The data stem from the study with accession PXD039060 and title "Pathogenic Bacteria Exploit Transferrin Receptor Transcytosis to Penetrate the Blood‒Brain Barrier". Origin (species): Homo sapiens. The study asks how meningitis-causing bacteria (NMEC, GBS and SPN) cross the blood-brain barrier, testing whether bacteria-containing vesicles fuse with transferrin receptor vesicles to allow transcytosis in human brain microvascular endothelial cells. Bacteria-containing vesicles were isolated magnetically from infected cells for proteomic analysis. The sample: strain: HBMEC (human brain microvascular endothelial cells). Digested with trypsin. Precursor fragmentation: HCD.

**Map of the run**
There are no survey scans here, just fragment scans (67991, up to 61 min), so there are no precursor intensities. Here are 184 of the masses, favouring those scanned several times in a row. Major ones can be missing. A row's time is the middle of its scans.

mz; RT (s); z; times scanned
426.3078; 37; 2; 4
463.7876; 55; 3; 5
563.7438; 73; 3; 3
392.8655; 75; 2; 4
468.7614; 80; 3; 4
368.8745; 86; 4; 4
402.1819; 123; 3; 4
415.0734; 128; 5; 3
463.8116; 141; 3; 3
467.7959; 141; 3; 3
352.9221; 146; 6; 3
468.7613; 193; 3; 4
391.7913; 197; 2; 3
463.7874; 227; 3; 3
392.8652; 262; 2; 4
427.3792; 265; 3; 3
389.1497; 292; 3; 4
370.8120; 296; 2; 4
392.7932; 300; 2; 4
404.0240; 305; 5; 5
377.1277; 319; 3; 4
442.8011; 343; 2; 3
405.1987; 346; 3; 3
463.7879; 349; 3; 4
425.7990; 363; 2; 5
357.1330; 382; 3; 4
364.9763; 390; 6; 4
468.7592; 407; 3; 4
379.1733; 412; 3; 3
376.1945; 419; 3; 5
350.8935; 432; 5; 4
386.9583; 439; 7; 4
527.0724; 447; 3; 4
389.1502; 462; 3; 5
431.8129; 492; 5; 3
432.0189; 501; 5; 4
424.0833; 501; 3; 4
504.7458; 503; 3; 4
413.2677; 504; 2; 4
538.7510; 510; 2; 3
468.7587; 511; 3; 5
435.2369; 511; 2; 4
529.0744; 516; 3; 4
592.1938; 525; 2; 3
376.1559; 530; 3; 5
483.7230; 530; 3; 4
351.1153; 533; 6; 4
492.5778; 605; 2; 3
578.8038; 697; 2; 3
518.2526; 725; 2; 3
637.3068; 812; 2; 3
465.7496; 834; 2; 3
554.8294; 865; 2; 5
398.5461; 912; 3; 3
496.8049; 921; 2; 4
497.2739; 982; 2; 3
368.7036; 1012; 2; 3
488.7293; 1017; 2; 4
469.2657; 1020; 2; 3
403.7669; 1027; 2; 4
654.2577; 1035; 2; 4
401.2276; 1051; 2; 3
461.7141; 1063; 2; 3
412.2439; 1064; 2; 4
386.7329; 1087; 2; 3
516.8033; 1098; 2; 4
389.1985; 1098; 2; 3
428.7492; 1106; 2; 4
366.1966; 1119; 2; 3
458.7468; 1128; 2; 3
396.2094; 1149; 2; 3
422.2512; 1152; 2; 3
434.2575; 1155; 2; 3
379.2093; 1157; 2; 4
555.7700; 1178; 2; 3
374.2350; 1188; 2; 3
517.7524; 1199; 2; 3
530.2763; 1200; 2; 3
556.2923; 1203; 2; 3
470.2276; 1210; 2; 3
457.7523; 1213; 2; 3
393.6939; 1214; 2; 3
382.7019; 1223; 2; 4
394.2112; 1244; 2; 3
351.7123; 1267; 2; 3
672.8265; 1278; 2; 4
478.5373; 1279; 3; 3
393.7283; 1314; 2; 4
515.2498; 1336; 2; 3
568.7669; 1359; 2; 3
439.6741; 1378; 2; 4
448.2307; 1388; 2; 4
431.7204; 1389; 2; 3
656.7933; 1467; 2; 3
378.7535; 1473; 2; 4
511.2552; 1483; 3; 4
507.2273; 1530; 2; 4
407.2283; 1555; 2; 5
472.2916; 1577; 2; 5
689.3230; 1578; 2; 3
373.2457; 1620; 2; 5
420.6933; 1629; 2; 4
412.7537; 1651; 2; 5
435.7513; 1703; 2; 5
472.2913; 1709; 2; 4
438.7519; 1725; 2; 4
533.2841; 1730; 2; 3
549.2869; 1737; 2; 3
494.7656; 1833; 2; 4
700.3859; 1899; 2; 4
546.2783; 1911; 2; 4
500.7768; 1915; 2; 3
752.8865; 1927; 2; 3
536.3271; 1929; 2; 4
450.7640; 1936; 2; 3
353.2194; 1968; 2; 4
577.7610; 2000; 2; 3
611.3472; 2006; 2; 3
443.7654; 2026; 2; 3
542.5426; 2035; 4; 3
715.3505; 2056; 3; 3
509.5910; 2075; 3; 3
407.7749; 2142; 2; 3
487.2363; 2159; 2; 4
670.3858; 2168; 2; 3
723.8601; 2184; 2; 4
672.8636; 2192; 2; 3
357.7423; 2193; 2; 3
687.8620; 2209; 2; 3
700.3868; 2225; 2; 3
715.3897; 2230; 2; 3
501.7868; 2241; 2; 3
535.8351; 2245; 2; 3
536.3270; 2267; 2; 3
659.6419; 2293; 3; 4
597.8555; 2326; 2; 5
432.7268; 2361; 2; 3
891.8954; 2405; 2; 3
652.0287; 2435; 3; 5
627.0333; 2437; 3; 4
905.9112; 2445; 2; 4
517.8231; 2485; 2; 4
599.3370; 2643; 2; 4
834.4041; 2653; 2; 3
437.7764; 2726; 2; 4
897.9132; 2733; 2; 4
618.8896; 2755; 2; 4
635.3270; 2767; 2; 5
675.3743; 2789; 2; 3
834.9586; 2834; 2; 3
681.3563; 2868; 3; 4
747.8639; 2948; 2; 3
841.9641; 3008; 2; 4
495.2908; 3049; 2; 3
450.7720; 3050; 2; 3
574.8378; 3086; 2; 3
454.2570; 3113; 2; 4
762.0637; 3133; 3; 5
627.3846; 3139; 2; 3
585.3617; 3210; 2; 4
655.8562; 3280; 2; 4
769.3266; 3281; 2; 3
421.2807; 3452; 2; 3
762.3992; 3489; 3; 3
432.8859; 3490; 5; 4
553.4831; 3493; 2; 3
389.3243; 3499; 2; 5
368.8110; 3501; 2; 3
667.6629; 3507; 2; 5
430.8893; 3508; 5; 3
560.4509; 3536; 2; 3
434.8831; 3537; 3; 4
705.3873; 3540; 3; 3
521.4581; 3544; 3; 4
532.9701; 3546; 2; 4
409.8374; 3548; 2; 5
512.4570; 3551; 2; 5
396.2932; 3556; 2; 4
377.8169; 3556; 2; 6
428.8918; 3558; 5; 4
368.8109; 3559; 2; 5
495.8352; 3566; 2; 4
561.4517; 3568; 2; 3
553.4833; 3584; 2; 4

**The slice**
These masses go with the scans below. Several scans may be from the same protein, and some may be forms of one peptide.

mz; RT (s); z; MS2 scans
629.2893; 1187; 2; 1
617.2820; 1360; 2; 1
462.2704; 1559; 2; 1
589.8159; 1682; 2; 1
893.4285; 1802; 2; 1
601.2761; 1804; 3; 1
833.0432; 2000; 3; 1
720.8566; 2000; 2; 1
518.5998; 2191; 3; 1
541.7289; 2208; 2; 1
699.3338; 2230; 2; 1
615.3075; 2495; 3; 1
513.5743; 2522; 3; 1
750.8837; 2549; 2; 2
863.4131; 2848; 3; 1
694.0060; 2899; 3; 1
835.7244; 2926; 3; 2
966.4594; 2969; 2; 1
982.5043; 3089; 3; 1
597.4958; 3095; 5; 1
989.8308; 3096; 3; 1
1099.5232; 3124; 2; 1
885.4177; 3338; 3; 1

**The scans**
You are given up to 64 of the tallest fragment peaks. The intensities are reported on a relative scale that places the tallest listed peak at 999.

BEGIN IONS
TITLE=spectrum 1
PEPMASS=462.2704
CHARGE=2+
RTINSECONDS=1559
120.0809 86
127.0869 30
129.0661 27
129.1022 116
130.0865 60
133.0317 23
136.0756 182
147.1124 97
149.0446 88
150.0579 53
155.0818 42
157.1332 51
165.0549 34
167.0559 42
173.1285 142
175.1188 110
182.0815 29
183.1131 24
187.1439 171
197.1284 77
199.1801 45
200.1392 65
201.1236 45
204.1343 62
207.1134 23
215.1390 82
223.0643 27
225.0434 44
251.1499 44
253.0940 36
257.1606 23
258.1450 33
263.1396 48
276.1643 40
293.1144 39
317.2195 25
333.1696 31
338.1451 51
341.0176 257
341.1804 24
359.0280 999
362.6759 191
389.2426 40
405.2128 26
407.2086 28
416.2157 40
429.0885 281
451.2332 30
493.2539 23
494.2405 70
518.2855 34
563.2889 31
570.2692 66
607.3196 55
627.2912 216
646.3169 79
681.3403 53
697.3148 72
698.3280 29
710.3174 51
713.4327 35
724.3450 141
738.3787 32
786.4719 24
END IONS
Interpreted peaks: y1 at 147.1124, y2 at 204.1343, y3 at 317.2195, y7 at 786.4719, b2 at 253.0940, b4 at 494.2405, b5 at 607.3196, y1-H2O at 129.1022, y1-NH3 at 130.0865
Proposed peptide: HDLQLLGK (confidence 85%); alternatively something else (confidence 15%)
From: Apolipoprotein B-100 (APOB, P04114)

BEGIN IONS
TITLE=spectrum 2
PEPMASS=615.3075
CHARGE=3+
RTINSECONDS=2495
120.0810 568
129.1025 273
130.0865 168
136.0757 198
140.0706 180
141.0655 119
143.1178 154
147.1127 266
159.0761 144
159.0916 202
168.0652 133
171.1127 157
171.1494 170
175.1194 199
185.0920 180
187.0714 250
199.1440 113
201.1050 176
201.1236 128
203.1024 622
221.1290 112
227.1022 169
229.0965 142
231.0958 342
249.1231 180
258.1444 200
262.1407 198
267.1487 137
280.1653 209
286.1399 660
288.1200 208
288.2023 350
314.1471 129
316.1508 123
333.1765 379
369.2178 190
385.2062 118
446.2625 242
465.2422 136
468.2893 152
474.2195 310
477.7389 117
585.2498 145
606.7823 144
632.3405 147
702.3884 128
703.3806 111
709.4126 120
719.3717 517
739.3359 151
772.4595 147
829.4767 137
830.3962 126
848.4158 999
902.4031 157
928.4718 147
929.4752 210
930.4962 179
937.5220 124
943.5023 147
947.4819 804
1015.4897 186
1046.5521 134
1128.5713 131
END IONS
Interpreted peaks: y1 at 147.1127, y2 at 262.1407, y4 at 474.2195, y6 at 739.3359, y7 at 902.4031, y8 at 1015.4897, y9 at 1128.5713, b2 at 231.0958, b3 at 288.1200, y1-H2O at 129.1025, y1-NH3 at 130.0865, y4-NH3^2 at 229.0965, y5-NH3 at 585.2498, a2 at 203.1024, internal TDV at 316.1508, immonium Y at 136.0757
Proposed peptide: TEGLTDVILYHQPDDK (confidence 99%)
From: Heterogeneous nuclear ribonucleoprotein Q (SYNCRIP, O60506)

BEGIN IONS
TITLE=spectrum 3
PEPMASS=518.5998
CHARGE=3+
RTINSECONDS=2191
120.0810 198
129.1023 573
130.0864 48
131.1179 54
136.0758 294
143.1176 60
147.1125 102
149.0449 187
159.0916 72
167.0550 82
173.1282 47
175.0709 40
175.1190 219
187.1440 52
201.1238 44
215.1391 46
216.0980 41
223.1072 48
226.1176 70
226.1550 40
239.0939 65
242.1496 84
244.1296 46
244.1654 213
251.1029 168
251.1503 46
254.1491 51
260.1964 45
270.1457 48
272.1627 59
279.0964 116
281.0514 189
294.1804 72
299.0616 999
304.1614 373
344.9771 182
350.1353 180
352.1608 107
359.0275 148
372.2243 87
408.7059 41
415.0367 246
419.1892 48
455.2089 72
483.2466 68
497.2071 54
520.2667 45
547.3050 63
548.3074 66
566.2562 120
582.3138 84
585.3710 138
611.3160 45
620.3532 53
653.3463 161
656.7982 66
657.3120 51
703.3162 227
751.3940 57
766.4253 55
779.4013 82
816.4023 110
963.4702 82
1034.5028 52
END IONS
Interpreted peaks: y1 at 175.1190, y2 at 304.1614, y3 at 419.1892, y4 at 566.2562, y5 at 703.3162, y5^2 at 352.1608, y6 at 816.4023, y6^2 at 408.7059, y7 at 963.4702, y8 at 1034.5028, y10^2 at 656.7982, internal DYA at 350.1353, immonium F at 120.0810, immonium Y at 136.0758
Proposed peptide: LKDYAFIHFDER (confidence 99%)
From: Heterogeneous nuclear ribonucleoprotein Q (SYNCRIP, O60506)

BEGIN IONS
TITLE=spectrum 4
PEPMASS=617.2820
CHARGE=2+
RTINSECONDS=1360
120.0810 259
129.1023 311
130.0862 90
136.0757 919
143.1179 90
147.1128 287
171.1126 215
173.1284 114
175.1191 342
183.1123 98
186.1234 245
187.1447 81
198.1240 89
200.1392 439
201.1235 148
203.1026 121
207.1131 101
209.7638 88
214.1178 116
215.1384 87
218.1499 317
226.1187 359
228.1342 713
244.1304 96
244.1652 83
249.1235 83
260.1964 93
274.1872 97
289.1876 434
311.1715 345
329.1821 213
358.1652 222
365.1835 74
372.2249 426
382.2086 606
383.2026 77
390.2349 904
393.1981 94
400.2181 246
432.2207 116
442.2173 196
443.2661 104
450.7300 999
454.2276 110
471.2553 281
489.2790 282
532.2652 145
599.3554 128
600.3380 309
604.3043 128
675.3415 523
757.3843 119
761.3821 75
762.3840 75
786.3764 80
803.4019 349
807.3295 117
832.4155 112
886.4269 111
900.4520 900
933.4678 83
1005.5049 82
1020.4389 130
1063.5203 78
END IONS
Interpreted peaks: y1 at 175.1191, y4 at 432.2207, y7 at 807.3295, y9 at 1020.4389, b2 at 214.1178, a2 at 186.1234
Proposed peptide: NVNVEMDAADR (confidence 90%)
From: GATOR2 complex protein WDR59 (WDR59, Q6PJI9)

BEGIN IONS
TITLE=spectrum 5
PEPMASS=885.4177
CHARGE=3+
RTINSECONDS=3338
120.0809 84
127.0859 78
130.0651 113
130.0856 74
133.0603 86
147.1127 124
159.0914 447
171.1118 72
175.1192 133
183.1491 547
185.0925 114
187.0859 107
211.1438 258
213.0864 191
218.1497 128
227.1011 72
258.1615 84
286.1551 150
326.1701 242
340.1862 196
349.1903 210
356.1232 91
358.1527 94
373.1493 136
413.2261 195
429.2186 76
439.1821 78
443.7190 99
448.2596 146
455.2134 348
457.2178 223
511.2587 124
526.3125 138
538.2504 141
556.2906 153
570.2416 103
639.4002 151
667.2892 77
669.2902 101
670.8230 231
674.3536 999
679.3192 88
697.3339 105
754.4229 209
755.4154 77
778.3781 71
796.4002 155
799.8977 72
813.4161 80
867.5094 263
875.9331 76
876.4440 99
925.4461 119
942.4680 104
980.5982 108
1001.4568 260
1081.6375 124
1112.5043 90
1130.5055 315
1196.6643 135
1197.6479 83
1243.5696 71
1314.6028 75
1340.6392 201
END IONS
Interpreted peaks: y1 at 147.1127, y2 at 218.1497, y3 at 349.1903, y4 at 448.2596, y6 at 674.3536, y8^2 at 443.7190, y9 at 1001.4568, y10 at 1130.5055, y11 at 1243.5696, y12 at 1340.6392, y12^2 at 670.8230, b2 at 286.1551, b4 at 457.2178, b5 at 556.2906, b8 at 813.4161, b9 at 942.4680, b12 at 1314.6028, y1-NH3 at 130.0856, y10-H2O at 1112.5043, b7-NH3 at 697.3339, b8-NH3 at 796.4002, b9-NH3 at 925.4461, a2 at 258.1615, internal PI-CO at 183.1491, internal DP-CO at 185.0925, internal PI at 211.1438, internal DP at 213.0864, internal PE at 227.1011, internal DPI at 326.1701, internal PIE at 340.1862, internal WGN at 358.1527, internal WAD at 373.1493, internal PDPE at 439.1821, internal DPIE at 455.2134, internal PDPEV at 538.2504, internal PIEDPD at 667.2892, internal PDPEVM at 669.2902, immonium W at 159.0914
Proposed peptide: VWGNVGTVEWADPIEDPDPEVMAK (confidence 90%)
From: Heterogeneous nuclear ribonucleoprotein Q (SYNCRIP, O60506)

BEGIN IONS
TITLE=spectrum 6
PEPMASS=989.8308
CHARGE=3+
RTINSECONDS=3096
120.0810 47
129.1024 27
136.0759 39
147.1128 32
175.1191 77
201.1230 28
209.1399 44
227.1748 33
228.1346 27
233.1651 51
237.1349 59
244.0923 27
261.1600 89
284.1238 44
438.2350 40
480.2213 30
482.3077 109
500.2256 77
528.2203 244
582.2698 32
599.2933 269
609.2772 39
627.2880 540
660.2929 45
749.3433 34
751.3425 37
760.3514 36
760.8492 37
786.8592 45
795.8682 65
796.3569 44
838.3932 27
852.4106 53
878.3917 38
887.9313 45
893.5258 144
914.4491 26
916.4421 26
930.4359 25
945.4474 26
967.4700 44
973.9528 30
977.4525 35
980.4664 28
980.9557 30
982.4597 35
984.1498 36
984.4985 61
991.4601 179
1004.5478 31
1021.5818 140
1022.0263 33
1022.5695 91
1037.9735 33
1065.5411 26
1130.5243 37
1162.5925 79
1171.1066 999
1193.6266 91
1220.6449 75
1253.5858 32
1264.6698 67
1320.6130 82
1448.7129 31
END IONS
Interpreted peaks: no assignments
Proposed peptide: none found

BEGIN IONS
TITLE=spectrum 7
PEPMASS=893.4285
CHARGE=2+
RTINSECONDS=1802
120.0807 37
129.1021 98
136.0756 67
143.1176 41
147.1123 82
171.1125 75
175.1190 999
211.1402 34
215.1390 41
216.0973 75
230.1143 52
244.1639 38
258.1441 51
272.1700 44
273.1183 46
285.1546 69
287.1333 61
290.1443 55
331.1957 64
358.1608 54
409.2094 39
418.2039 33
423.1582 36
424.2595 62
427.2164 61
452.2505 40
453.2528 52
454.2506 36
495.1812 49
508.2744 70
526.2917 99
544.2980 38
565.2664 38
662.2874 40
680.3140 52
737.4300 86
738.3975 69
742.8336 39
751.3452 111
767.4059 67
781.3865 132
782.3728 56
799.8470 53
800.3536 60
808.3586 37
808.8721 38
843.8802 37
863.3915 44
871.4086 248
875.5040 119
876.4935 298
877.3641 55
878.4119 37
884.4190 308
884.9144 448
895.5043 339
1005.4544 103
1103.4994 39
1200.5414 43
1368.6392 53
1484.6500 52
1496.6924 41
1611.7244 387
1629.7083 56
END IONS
Interpreted peaks: y1 at 175.1190, y2 at 290.1443, y3 at 418.2039, y6 at 781.3865, y13^2 at 751.3452, y14^2 at 808.3586, y15^2 at 843.8802, b2 at 171.1125, b3 at 285.1546, b10 at 1005.4544, b13 at 1368.6392, b14 at 1496.6924, b15 at 1611.7244, y2-NH3 at 273.1183, y9-NH3^2 at 565.2664, y13-NH3 at 1484.6500, y13-NH3^2 at 742.8336, y14-NH3^2 at 799.8470, a2 at 143.1176, p-H2O^2 at 884.4190, p-NH3^2 at 884.9144, internal LT at 215.1390, immonium Y at 136.0756, y14-NH3^2 iso1 at 800.3536
Proposed peptide: VANPSGNLTETYVQDR, carrying a sodium ion in place of a proton (+21.982 Da) at an undetermined site (confidence 25%); alternatively something else (confidence 75%)
From: Filamin-A (FLNA, P21333), if the peptide is right

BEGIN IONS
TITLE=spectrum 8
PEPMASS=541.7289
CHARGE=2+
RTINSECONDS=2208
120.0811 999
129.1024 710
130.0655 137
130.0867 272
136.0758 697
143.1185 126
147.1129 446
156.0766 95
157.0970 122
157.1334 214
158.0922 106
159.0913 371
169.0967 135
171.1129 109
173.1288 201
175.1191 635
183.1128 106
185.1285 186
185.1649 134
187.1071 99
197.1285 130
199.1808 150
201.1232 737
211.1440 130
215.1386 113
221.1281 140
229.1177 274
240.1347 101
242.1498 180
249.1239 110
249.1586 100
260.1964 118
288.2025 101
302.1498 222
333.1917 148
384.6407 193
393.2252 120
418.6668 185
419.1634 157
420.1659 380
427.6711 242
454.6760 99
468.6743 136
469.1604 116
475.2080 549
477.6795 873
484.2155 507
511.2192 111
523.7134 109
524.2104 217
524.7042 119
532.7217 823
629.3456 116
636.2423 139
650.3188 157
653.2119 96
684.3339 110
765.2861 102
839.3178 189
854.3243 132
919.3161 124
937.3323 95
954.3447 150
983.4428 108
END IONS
Interpreted peaks: y1 at 147.1129, y2 at 333.1917, y7 at 854.3243, y7^2 at 427.6711, y8^2 at 484.2155, b2 at 229.1177, b6 at 653.2119, y1-H2O at 129.1024, y1-NH3 at 130.0867, y6-H2O at 765.2861, y7-H2O^2 at 418.6668, y7-NH3^2 at 419.1634, y8-H2O^2 at 475.2080, a2 at 201.1232, p-H2O^2 at 532.7217, immonium W at 159.0913
Proposed peptide: DLAEDAPWK plus a calcium ion in place of two protons (+37.947 Da), site not determined (confidence 90%)
From: Filamin-A (FLNA, P21333) (or a close relative)

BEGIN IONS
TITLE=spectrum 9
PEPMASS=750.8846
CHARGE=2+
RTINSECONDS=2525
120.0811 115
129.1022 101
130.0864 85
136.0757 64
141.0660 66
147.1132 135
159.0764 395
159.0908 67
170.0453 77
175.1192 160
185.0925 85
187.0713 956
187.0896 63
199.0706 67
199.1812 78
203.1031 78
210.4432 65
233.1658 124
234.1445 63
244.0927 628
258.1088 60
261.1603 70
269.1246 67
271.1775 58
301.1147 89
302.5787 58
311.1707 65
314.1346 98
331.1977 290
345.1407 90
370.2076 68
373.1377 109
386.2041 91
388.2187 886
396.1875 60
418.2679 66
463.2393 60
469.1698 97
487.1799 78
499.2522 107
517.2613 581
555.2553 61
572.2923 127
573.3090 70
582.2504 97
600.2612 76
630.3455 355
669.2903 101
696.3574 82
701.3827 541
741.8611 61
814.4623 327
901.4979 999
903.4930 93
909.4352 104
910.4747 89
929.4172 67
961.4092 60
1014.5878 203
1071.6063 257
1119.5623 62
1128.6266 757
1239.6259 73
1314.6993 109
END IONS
Interpreted peaks: y1 at 147.1132, y2 at 234.1445, y3 at 331.1977, y4 at 388.2187, y5 at 517.2613, y6 at 630.3455, y7 at 701.3827, y8 at 814.4623, y9 at 901.4979, y10 at 1014.5878, y11 at 1071.6063, y12 at 1128.6266, y14 at 1314.6993, b2 at 187.0713, b3 at 244.0927, b4 at 373.1377, b6 at 487.1799, b7 at 600.2612, y1-H2O at 129.1022, y1-NH3 at 130.0864, y4-H2O at 370.2076, y5-H2O at 499.2522, b6-H2O at 469.1698, b7-H2O at 582.2504, b8-H2O at 669.2903, a2 at 159.0764, a4 at 345.1407, internal PS at 185.0925, internal AGE at 258.1088, internal GEGG at 301.1147
Proposed peptide: DAGEGGLSLAIEGPSK (confidence 99%)
From: Filamin-A (FLNA, P21333)

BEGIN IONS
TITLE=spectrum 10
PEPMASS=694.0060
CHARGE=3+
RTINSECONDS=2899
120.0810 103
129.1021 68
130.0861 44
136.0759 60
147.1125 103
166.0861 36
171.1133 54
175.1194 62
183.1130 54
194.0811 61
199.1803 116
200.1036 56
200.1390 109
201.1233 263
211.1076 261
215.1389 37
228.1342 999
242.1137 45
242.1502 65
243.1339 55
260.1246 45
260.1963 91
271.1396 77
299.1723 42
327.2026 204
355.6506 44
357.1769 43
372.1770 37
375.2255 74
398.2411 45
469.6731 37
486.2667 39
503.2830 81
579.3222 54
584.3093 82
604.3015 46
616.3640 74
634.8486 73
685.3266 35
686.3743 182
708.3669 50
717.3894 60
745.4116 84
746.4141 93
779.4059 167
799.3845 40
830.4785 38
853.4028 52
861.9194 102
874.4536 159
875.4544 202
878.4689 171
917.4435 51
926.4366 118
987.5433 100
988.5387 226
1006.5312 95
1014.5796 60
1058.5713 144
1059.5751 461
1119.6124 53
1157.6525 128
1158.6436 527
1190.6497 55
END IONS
Interpreted peaks: y1 at 147.1125, y5 at 584.3093, y15^2 at 861.9194, y16^2 at 926.4366, y1-H2O at 129.1021, y1-NH3 at 130.0861, y15-NH3^2 at 853.4028, y16-H2O^2 at 917.4435, b2-H2O at 211.1076, a2 at 201.1233, immonium F at 120.0810
Proposed peptide: DLEGENIEIVFAKPPDQK plus a potassium ion in place of a proton (+37.956 Da), site not determined (confidence 35%); alternatively M(ox)AEGGELMSRLLSENADLK (confidence 5%); alternatively something else (confidence 60%)
The fragments do not clearly separate these candidates.
From: Heterogeneous nuclear ribonucleoprotein Q (SYNCRIP, O60506), if the peptide is right

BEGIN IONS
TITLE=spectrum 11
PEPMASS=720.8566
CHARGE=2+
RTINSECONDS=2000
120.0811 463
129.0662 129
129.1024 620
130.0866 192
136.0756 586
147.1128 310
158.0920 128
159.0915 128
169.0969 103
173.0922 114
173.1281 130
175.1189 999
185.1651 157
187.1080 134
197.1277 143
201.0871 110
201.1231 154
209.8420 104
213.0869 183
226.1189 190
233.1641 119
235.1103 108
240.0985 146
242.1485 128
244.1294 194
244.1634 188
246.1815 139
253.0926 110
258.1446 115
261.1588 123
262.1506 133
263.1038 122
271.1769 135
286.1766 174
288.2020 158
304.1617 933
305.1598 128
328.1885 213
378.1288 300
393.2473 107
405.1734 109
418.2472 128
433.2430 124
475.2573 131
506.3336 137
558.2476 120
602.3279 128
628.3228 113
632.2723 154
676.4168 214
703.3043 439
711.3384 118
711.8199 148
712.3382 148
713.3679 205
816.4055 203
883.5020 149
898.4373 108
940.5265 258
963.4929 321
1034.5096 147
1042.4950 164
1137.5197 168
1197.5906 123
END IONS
Compared with scan 3, this peptide measures about 113.08 Da lighter. Shared peaks include that scan's y1, y2, y5, y6 and y8.
Interpreted peaks: y1 at 175.1189, y2 at 304.1617, y5 at 703.3043, y6 at 816.4055, y8 at 1034.5096, y9 at 1197.5906, b2 at 244.1294, b9 at 1137.5197, y1-NH3 at 158.0920, b2-H2O at 226.1189, p-NH3^2 at 712.3382, immonium F at 120.0811, immonium Y at 136.0756
Proposed peptide: KDYAFIHFDER (confidence 90%)
From: Heterogeneous nuclear ribonucleoprotein Q (SYNCRIP, O60506)

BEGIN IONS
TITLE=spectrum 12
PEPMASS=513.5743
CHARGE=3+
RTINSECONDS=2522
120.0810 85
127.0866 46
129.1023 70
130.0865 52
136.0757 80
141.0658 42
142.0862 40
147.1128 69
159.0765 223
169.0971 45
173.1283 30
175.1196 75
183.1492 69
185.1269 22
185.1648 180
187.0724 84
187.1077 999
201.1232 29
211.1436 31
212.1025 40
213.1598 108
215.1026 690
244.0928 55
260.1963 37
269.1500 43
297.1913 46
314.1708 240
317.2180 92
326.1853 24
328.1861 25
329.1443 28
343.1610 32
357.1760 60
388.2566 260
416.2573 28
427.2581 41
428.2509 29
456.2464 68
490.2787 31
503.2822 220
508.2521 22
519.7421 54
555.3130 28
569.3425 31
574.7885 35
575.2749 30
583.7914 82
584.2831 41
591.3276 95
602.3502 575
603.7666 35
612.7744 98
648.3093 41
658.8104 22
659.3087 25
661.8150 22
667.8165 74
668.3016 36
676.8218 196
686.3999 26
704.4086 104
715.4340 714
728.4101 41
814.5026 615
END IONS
Interpreted peaks: no assignments
Proposed peptide: no reliable match

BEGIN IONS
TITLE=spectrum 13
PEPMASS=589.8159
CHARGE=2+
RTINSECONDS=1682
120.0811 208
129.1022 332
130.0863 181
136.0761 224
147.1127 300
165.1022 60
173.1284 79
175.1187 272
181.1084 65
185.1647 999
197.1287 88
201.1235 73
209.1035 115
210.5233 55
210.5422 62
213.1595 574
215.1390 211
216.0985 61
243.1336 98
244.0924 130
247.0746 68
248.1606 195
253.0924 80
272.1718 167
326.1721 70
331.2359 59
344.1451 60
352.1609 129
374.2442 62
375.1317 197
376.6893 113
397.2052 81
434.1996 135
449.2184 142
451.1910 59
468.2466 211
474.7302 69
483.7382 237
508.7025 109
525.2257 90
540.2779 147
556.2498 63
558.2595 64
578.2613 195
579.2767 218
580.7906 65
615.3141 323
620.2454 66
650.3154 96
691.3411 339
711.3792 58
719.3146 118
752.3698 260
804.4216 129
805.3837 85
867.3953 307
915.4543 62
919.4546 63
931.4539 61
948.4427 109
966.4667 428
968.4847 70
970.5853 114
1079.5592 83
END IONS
Interpreted peaks: y1 at 147.1127, y2 at 248.1606, y4 at 468.2466, y5 at 615.3141, y6 at 752.3698, y6^2 at 376.6893, y7 at 867.3953, y7^2 at 434.1996, y8 at 966.4667, y8^2 at 483.7382, y9 at 1079.5592, y9^2 at 540.2779, b2 at 213.1595, b6 at 711.3792, b8 at 931.4539, y1-H2O at 129.1022, y1-NH3 at 130.0863, y8-H2O at 948.4427, y8-H2O^2 at 474.7302, a2 at 185.1647, internal DH at 253.0924, internal VDH at 352.1609, immonium F at 120.0811, immonium Y at 136.0761
Proposed peptide: VLVDHFGYTK (confidence 99%)
From: Apolipoprotein B-100 (APOB, P04114)

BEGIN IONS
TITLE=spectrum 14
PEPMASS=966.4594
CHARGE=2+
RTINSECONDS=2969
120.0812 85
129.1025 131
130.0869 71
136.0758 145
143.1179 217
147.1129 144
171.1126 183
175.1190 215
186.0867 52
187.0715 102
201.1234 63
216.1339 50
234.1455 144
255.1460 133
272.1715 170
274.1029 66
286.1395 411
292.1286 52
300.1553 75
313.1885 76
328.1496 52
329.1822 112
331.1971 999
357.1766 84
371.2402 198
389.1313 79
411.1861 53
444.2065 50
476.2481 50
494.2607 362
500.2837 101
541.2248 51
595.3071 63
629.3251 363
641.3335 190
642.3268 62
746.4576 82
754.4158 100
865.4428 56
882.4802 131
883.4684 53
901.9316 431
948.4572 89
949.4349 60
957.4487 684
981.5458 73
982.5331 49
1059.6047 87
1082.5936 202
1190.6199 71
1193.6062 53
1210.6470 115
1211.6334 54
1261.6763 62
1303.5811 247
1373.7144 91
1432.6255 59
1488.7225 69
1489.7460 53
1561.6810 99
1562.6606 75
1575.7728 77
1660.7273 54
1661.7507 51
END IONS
Interpreted peaks: no assignments
Proposed peptide: no confident match

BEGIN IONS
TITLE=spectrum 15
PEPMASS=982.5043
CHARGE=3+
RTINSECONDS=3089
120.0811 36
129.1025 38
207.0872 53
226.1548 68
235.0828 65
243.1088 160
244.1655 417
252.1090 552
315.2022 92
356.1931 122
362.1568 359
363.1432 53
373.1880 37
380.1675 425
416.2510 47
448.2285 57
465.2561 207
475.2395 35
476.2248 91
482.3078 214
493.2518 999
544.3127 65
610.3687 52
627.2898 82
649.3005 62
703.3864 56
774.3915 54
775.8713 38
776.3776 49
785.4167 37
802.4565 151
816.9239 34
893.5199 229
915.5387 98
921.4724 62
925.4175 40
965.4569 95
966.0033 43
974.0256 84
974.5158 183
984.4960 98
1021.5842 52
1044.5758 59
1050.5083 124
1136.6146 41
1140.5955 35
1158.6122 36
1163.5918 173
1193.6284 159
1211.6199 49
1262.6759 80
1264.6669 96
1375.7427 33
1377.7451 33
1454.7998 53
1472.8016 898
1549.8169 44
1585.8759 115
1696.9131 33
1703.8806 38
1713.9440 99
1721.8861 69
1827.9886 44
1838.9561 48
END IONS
Interpreted peaks: y4 at 482.3078, y5 at 610.3687, y8 at 893.5199, y9 at 1021.5842, y10 at 1136.6146, y11 at 1193.6284, y12 at 1264.6669, y13 at 1377.7451, y15 at 1549.8169, b6 at 627.2898, b9 at 925.4175, b12^2 at 649.3005, b15-H2O^2 at 775.8713, immonium F at 120.0811, b15-H2O^2 iso1 at 776.3776
Proposed peptide: FGGEHVPNSPFQVTALAGDQPSVQPPLR (confidence 90%)
From: Filamin-A (FLNA, P21333)

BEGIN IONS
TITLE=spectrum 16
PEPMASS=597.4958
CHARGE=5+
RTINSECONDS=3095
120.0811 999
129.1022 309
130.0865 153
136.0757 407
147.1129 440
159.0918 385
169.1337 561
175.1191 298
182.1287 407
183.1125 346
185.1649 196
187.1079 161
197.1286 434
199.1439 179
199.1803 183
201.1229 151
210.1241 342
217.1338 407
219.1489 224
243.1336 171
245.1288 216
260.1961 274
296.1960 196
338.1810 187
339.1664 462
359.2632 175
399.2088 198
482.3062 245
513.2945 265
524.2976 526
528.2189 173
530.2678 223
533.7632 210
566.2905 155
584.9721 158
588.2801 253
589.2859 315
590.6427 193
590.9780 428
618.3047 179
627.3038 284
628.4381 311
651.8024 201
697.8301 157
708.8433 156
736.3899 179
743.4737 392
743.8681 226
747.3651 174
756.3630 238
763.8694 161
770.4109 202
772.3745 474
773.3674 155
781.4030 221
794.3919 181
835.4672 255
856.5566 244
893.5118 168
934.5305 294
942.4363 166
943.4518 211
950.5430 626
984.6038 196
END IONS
Interpreted peaks: y1 at 175.1191, y4 at 482.3062, y8 at 893.5118, y12^2 at 651.8024, y14^2 at 743.8681, y15^2 at 794.3919, b5 at 528.2189, immonium F at 120.0811
Proposed peptide: FGGEHVPNSPFQVTALAGDQPSVQPPLR + a calcium ion in place of two protons (+37.947 Da) (site open) (confidence 40%); alternatively something else (confidence 60%)
From: Filamin-A (FLNA, P21333), if the peptide is right

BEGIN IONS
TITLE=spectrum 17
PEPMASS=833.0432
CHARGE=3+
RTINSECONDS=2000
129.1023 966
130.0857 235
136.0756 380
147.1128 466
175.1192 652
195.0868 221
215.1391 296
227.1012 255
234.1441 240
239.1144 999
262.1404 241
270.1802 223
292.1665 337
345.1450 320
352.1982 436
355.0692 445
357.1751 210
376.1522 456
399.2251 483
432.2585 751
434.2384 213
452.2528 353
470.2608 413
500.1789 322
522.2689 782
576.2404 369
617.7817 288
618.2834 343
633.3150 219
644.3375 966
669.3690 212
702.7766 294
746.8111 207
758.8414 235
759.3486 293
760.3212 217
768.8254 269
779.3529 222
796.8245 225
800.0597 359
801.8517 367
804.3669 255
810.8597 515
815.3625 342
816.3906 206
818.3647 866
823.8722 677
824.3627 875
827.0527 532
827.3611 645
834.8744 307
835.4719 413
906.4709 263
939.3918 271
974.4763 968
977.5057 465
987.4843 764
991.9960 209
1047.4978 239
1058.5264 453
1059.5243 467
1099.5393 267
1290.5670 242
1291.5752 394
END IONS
Interpreted peaks: y1 at 175.1192, y4 at 432.2585, y6 at 644.3375, y8 at 906.4709, y9 at 977.5057, b2 at 239.1144, b3 at 352.1982, b8^2 at 500.1789, p-NH3^3 at 827.3611, internal IQD at 357.1751, immonium Y at 136.0756
Proposed peptide: THIQDNHDGTYTVAYVPDVTGR, carrying a calcium ion in place of two protons (+37.947 Da) at an undetermined site (confidence 40%); alternatively something else (confidence 60%)
From: Filamin-A (FLNA, P21333), if the peptide is right

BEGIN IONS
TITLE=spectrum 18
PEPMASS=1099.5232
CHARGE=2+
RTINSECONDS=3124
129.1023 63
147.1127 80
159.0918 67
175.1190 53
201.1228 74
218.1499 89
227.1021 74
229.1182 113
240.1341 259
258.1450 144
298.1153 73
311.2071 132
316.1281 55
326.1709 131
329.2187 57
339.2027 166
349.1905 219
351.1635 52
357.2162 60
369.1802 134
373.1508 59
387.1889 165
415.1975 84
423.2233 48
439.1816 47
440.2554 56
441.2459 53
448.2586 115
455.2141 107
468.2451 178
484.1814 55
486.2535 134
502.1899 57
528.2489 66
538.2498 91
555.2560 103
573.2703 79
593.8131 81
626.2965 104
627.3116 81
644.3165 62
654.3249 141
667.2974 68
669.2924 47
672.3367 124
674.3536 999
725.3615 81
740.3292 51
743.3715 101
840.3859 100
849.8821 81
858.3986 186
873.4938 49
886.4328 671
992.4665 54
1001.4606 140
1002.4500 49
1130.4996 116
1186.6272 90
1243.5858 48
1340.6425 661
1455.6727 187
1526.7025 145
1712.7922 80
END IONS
Against scan 5, this peptide measures about 456.20 Da lighter. Recurring here: scan 5's y2, y3, y4, y6, y9, y10, y11 and y12. Moved by the same mass: that scan's b8 to 357.2162 (b4 here), b12 to 858.3986 (b8 here).
Interpreted peaks: y1 at 147.1127, y2 at 218.1499, y3 at 349.1905, y4 at 448.2586, y6 at 674.3536, y8 at 886.4328, y9 at 1001.4606, y10 at 1130.4996, y11 at 1243.5858, y12 at 1340.6425, y13 at 1455.6727, y14 at 1526.7025, y15 at 1712.7922, b3 at 258.1450, b4 at 357.2162, b5 at 486.2535, b6 at 672.3367, b7 at 743.3715, b8 at 858.3986, y2-NH3 at 201.1228, b3-H2O at 240.1341, b4-H2O at 339.2027, b5-H2O at 468.2451, b6-H2O at 654.3249, b7-H2O at 725.3615, b8-H2O at 840.3859, a2 at 129.1023, a4 at 329.2187, internal PE at 227.1021, internal VE at 229.1182, internal EW at 316.1281, internal DPI at 326.1709, internal WAD at 373.1508, internal GTVE at 387.1889, internal VEW at 415.1975, internal PDPE at 439.1816, internal DPIE at 455.2141, internal EWAD at 502.1899, internal PEVMA at 528.2489, internal PDPEV at 538.2498, internal PIEDPD at 667.2974, internal PDPEVM at 669.2924, immonium W at 159.0918
Proposed peptide: VGTVEWADPIEDPDPEVMAK (confidence 99%)
From: Heterogeneous nuclear ribonucleoprotein Q (SYNCRIP, O60506)

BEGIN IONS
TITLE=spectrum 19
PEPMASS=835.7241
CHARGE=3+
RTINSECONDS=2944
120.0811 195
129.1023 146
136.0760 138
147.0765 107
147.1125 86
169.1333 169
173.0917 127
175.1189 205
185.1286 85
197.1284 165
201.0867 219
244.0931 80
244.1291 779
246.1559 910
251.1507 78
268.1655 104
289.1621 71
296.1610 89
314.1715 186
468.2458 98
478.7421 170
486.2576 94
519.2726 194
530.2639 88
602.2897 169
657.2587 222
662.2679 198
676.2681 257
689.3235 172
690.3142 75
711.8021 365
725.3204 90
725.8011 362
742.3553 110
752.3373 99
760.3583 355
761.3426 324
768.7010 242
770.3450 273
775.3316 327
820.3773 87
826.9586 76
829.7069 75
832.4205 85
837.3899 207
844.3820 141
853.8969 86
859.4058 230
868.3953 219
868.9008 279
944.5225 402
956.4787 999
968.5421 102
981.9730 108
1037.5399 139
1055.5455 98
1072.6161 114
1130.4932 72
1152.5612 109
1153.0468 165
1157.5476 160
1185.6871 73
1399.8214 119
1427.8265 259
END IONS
Interpreted peaks: y1 at 175.1189, y2 at 246.1559, y6 at 602.2897, y7 at 689.3235, y8 at 760.3583, y10 at 956.4787, y10^2 at 478.7421, y11 at 1055.5455, y17^2 at 868.3953, b5 at 657.2587, b6 at 770.3450, b11^2 at 676.2681, b12^2 at 725.8011, b13^2 at 775.3316, b21^2 at 1130.4932, y8-H2O at 742.3553, y11-H2O at 1037.5399, y11-H2O^2 at 519.2726, y17-H2O^2 at 859.4058, b6-H2O at 752.3373, p-H2O^3 at 829.7069, internal VP-CO at 169.1333, internal VP at 197.1284, internal NE at 244.0931, internal HI at 251.1507, internal PVA at 268.1655, immonium F at 120.0811, y17^2 iso1 at 868.9008
Proposed peptide: FNEEHIPDSPFVVPVASPSGDAR plus a potassium ion in place of a proton (+37.956 Da), site not determined (confidence 40%); alternatively something else (confidence 60%)
From: Filamin-A (FLNA, P21333), if the peptide is right

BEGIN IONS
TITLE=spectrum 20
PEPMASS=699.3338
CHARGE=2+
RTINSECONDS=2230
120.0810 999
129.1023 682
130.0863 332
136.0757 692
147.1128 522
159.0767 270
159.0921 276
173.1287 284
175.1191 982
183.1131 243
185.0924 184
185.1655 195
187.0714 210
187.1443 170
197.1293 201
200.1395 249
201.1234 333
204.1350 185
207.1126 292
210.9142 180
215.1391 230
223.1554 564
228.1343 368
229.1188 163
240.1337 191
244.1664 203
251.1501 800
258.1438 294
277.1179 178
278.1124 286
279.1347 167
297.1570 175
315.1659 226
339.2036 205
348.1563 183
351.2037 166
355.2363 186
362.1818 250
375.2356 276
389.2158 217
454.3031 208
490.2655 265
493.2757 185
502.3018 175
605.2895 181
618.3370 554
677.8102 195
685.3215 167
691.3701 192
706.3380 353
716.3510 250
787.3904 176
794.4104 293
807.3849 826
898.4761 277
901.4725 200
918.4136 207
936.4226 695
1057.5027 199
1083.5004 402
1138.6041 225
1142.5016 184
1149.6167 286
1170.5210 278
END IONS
Interpreted peaks: y1 at 175.1191, y3 at 375.2356, y4 at 490.2655, y5 at 605.2895, y6 at 706.3380, y7 at 807.3849, y8 at 936.4226, y9 at 1083.5004, y10 at 1170.5210, b3 at 228.1343, b4 at 315.1659, y8-H2O at 918.4136, b4-H2O at 297.1570, a3 at 200.1395, internal GLS-H2O at 240.1337, internal GLS at 258.1438, immonium F at 120.0810
Proposed peptide: GGLSFETTDDSLR (confidence 99%)
From: Heterogeneous nuclear ribonucleoprotein A3 (HNRNPA3, P51991)

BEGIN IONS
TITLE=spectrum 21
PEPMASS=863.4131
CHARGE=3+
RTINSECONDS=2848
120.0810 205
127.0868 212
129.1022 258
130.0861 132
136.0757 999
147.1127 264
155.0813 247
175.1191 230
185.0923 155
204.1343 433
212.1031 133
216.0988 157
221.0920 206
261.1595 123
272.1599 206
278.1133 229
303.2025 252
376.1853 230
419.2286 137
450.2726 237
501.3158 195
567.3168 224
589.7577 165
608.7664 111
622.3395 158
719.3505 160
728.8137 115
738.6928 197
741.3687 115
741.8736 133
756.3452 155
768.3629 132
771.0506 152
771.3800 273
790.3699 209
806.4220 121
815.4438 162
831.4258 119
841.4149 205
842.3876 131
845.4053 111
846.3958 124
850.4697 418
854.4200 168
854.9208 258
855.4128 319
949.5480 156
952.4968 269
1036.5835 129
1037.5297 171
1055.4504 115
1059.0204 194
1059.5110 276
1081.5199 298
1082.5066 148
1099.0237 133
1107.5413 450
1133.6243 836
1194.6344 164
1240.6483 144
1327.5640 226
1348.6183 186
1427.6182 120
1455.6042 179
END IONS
Interpreted peaks: y1 at 147.1127, y2 at 204.1343, y3 at 303.2025, y4 at 450.2726, y8 at 850.4697, y9 at 949.5480, y10 at 1036.5835, y11 at 1133.6243, y11^2 at 567.3168, y20^2 at 1059.0204, y21^2 at 1107.5413, y22^3 at 771.0506, b2 at 221.0920, b3 at 278.1133, b10 at 1055.4504, b13 at 1327.5640, b14 at 1455.6042, y1-H2O at 129.1022, y1-NH3 at 130.0861, y12-H2O^2 at 622.3395, y21-NH3^2 at 1099.0237, a14 at 1427.6182, internal GP-CO at 127.0868, internal GP at 155.0813, internal PS at 185.0923, internal GGP at 212.1031, internal IF at 261.1595, immonium F at 120.0810, immonium Y at 136.0757, y22^3 iso1 at 771.3800
Proposed peptide: YGGPPPDSVYSGQQPSVGTEIFVGK plus a sodium ion in place of a proton (+21.982 Da), site not determined (confidence 90%)
From: Heterogeneous nuclear ribonucleoprotein Q (SYNCRIP, O60506)

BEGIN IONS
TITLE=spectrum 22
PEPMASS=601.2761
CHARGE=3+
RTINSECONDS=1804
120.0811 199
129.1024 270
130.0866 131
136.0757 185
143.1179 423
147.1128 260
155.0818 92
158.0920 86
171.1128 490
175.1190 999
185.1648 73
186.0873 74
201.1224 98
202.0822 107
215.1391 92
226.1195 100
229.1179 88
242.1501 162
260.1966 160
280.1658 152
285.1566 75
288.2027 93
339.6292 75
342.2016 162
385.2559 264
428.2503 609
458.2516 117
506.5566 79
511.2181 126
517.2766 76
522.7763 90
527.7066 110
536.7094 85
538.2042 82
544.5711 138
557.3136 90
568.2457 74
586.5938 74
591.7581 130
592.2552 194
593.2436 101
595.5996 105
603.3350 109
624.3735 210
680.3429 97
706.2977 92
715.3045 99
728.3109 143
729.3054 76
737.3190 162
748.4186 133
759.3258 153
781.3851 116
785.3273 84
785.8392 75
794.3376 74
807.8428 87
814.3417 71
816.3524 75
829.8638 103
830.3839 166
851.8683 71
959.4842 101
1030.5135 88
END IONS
Interpreted peaks: y1 at 175.1190, y4 at 517.2766, y5 at 680.3429, y6 at 781.3851, y13^2 at 759.3258, y13^3 at 506.5566, y14^2 at 816.3524, y14^3 at 544.5711, y15^2 at 851.8683, b2 at 171.1128, b3 at 285.1566, y1-NH3 at 158.0920, y14-NH3^2 at 807.8428, a2 at 143.1179, p-NH3^3 at 595.5996, immonium Y at 136.0757
Proposed peptide: VANPSGNLTETYVQDR, carrying a potassium ion in place of a proton (+37.956 Da) at an undetermined site (confidence 40%); alternatively something else (confidence 60%)
From: Filamin-A (FLNA, P21333), if the peptide is right

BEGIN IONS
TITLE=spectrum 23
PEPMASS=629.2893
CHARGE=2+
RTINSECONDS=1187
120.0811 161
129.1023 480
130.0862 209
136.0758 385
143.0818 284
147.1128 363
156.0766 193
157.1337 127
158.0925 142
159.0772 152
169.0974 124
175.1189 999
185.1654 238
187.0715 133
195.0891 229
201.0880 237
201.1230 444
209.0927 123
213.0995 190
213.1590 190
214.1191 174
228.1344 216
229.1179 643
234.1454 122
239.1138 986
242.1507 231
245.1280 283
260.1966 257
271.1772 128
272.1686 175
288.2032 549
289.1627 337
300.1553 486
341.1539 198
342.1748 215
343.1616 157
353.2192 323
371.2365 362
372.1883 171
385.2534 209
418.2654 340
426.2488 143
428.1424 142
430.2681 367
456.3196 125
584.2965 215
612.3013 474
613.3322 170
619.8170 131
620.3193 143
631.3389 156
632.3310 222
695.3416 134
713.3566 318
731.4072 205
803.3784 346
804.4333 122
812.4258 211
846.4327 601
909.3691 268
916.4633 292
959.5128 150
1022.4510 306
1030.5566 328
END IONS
Interpreted peaks: y1 at 156.0766, y2 at 213.0995, y3 at 341.1539, y7 at 713.3566, y8 at 812.4258, y2-H2O at 195.0891, y7-H2O at 695.3416, b5-H2O at 428.1424
Proposed peptide: DGSGEVGTTLQGH (confidence 75%); alternatively something else (confidence 25%)
From: GATOR2 complex protein WDR59 (WDR59, Q6PJI9), if the peptide is right

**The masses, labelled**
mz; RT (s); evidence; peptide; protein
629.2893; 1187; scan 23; DGSGEVGTTLQGH (uncertain); WDR59, if the peptide is right
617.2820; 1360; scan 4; NVNVEMDAADR; WDR59
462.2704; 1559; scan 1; HDLQLLGK; APOB
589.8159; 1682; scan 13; VLVDHFGYTK; APOB
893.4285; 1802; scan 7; VANPSGNLTETYVQDR, carrying a sodium ion in place of a proton (+21.982 Da) at an undetermined site (only a guess); FLNA, if the peptide is right
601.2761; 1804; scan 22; VANPSGNLTETYVQDR plus a potassium ion in place of a proton (+37.956 Da), site not determined (only a guess); FLNA, if the peptide is right
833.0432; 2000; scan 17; THIQDNHDGTYTVAYVPDVTGR with a calcium ion in place of two protons (+37.947 Da) (unlocalised) (only a guess); FLNA, if the peptide is right
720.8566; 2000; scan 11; KDYAFIHFDER; SYNCRIP
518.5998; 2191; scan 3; LKDYAFIHFDER; SYNCRIP
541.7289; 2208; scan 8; DLAEDAPWK and a calcium ion in place of two protons (+37.947 Da), position not fixed by the fragments; FLNA (or a close relative)
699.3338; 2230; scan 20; GGLSFETTDDSLR; HNRNPA3
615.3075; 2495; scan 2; TEGLTDVILYHQPDDK; SYNCRIP
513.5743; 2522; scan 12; unassigned; -
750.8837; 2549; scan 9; DAGEGGLSLAIEGPSK; FLNA
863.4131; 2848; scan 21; YGGPPPDSVYSGQQPSVGTEIFVGK plus a sodium ion in place of a proton (+21.982 Da), site not determined; SYNCRIP
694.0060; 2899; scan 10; DLEGENIEIVFAKPPDQK with a potassium ion in place of a proton (+37.956 Da) (unlocalised) (only a guess); SYNCRIP, if the peptide is right
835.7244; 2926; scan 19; FNEEHIPDSPFVVPVASPSGDAR with a potassium ion in place of a proton (+37.956 Da); the site is not settled (only a guess); FLNA, if the peptide is right
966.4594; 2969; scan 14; unassigned; -
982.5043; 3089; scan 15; FGGEHVPNSPFQVTALAGDQPSVQPPLR; FLNA
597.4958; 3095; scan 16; FGGEHVPNSPFQVTALAGDQPSVQPPLR with a calcium ion in place of two protons (+37.947 Da) (unlocalised) (only a guess); FLNA, if the peptide is right
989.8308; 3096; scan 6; unassigned; -
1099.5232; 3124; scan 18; VGTVEWADPIEDPDPEVMAK; SYNCRIP
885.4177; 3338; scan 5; VWGNVGTVEWADPIEDPDPEVMAK; SYNCRIP

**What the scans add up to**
- Scans 1 and 13: 2 peptides of Apolipoprotein B-100 (APOB, P04114). These scans cover residues 733-742 and 790-797 of its 4563 residues.
- Scans 2, 3, 5, 11, 18 and 21: 6 peptides of Heterogeneous nuclear ribonucleoprotein Q (SYNCRIP, O60506). These scans cover residues 144-168, 267-282, 313-336 and 370-381 of its 623 residues. Scan 10 may belong here too.
- Scans 8, 9 and 15: 3 peptides of Filamin-A (FLNA, P21333). These scans cover residues 34-42, 1726-1753 and 1892-1907 of its 2647 residues. 1 of the peptides could also come from a close relative. Scans 7, 16, 17, 19 and 22 may belong here too.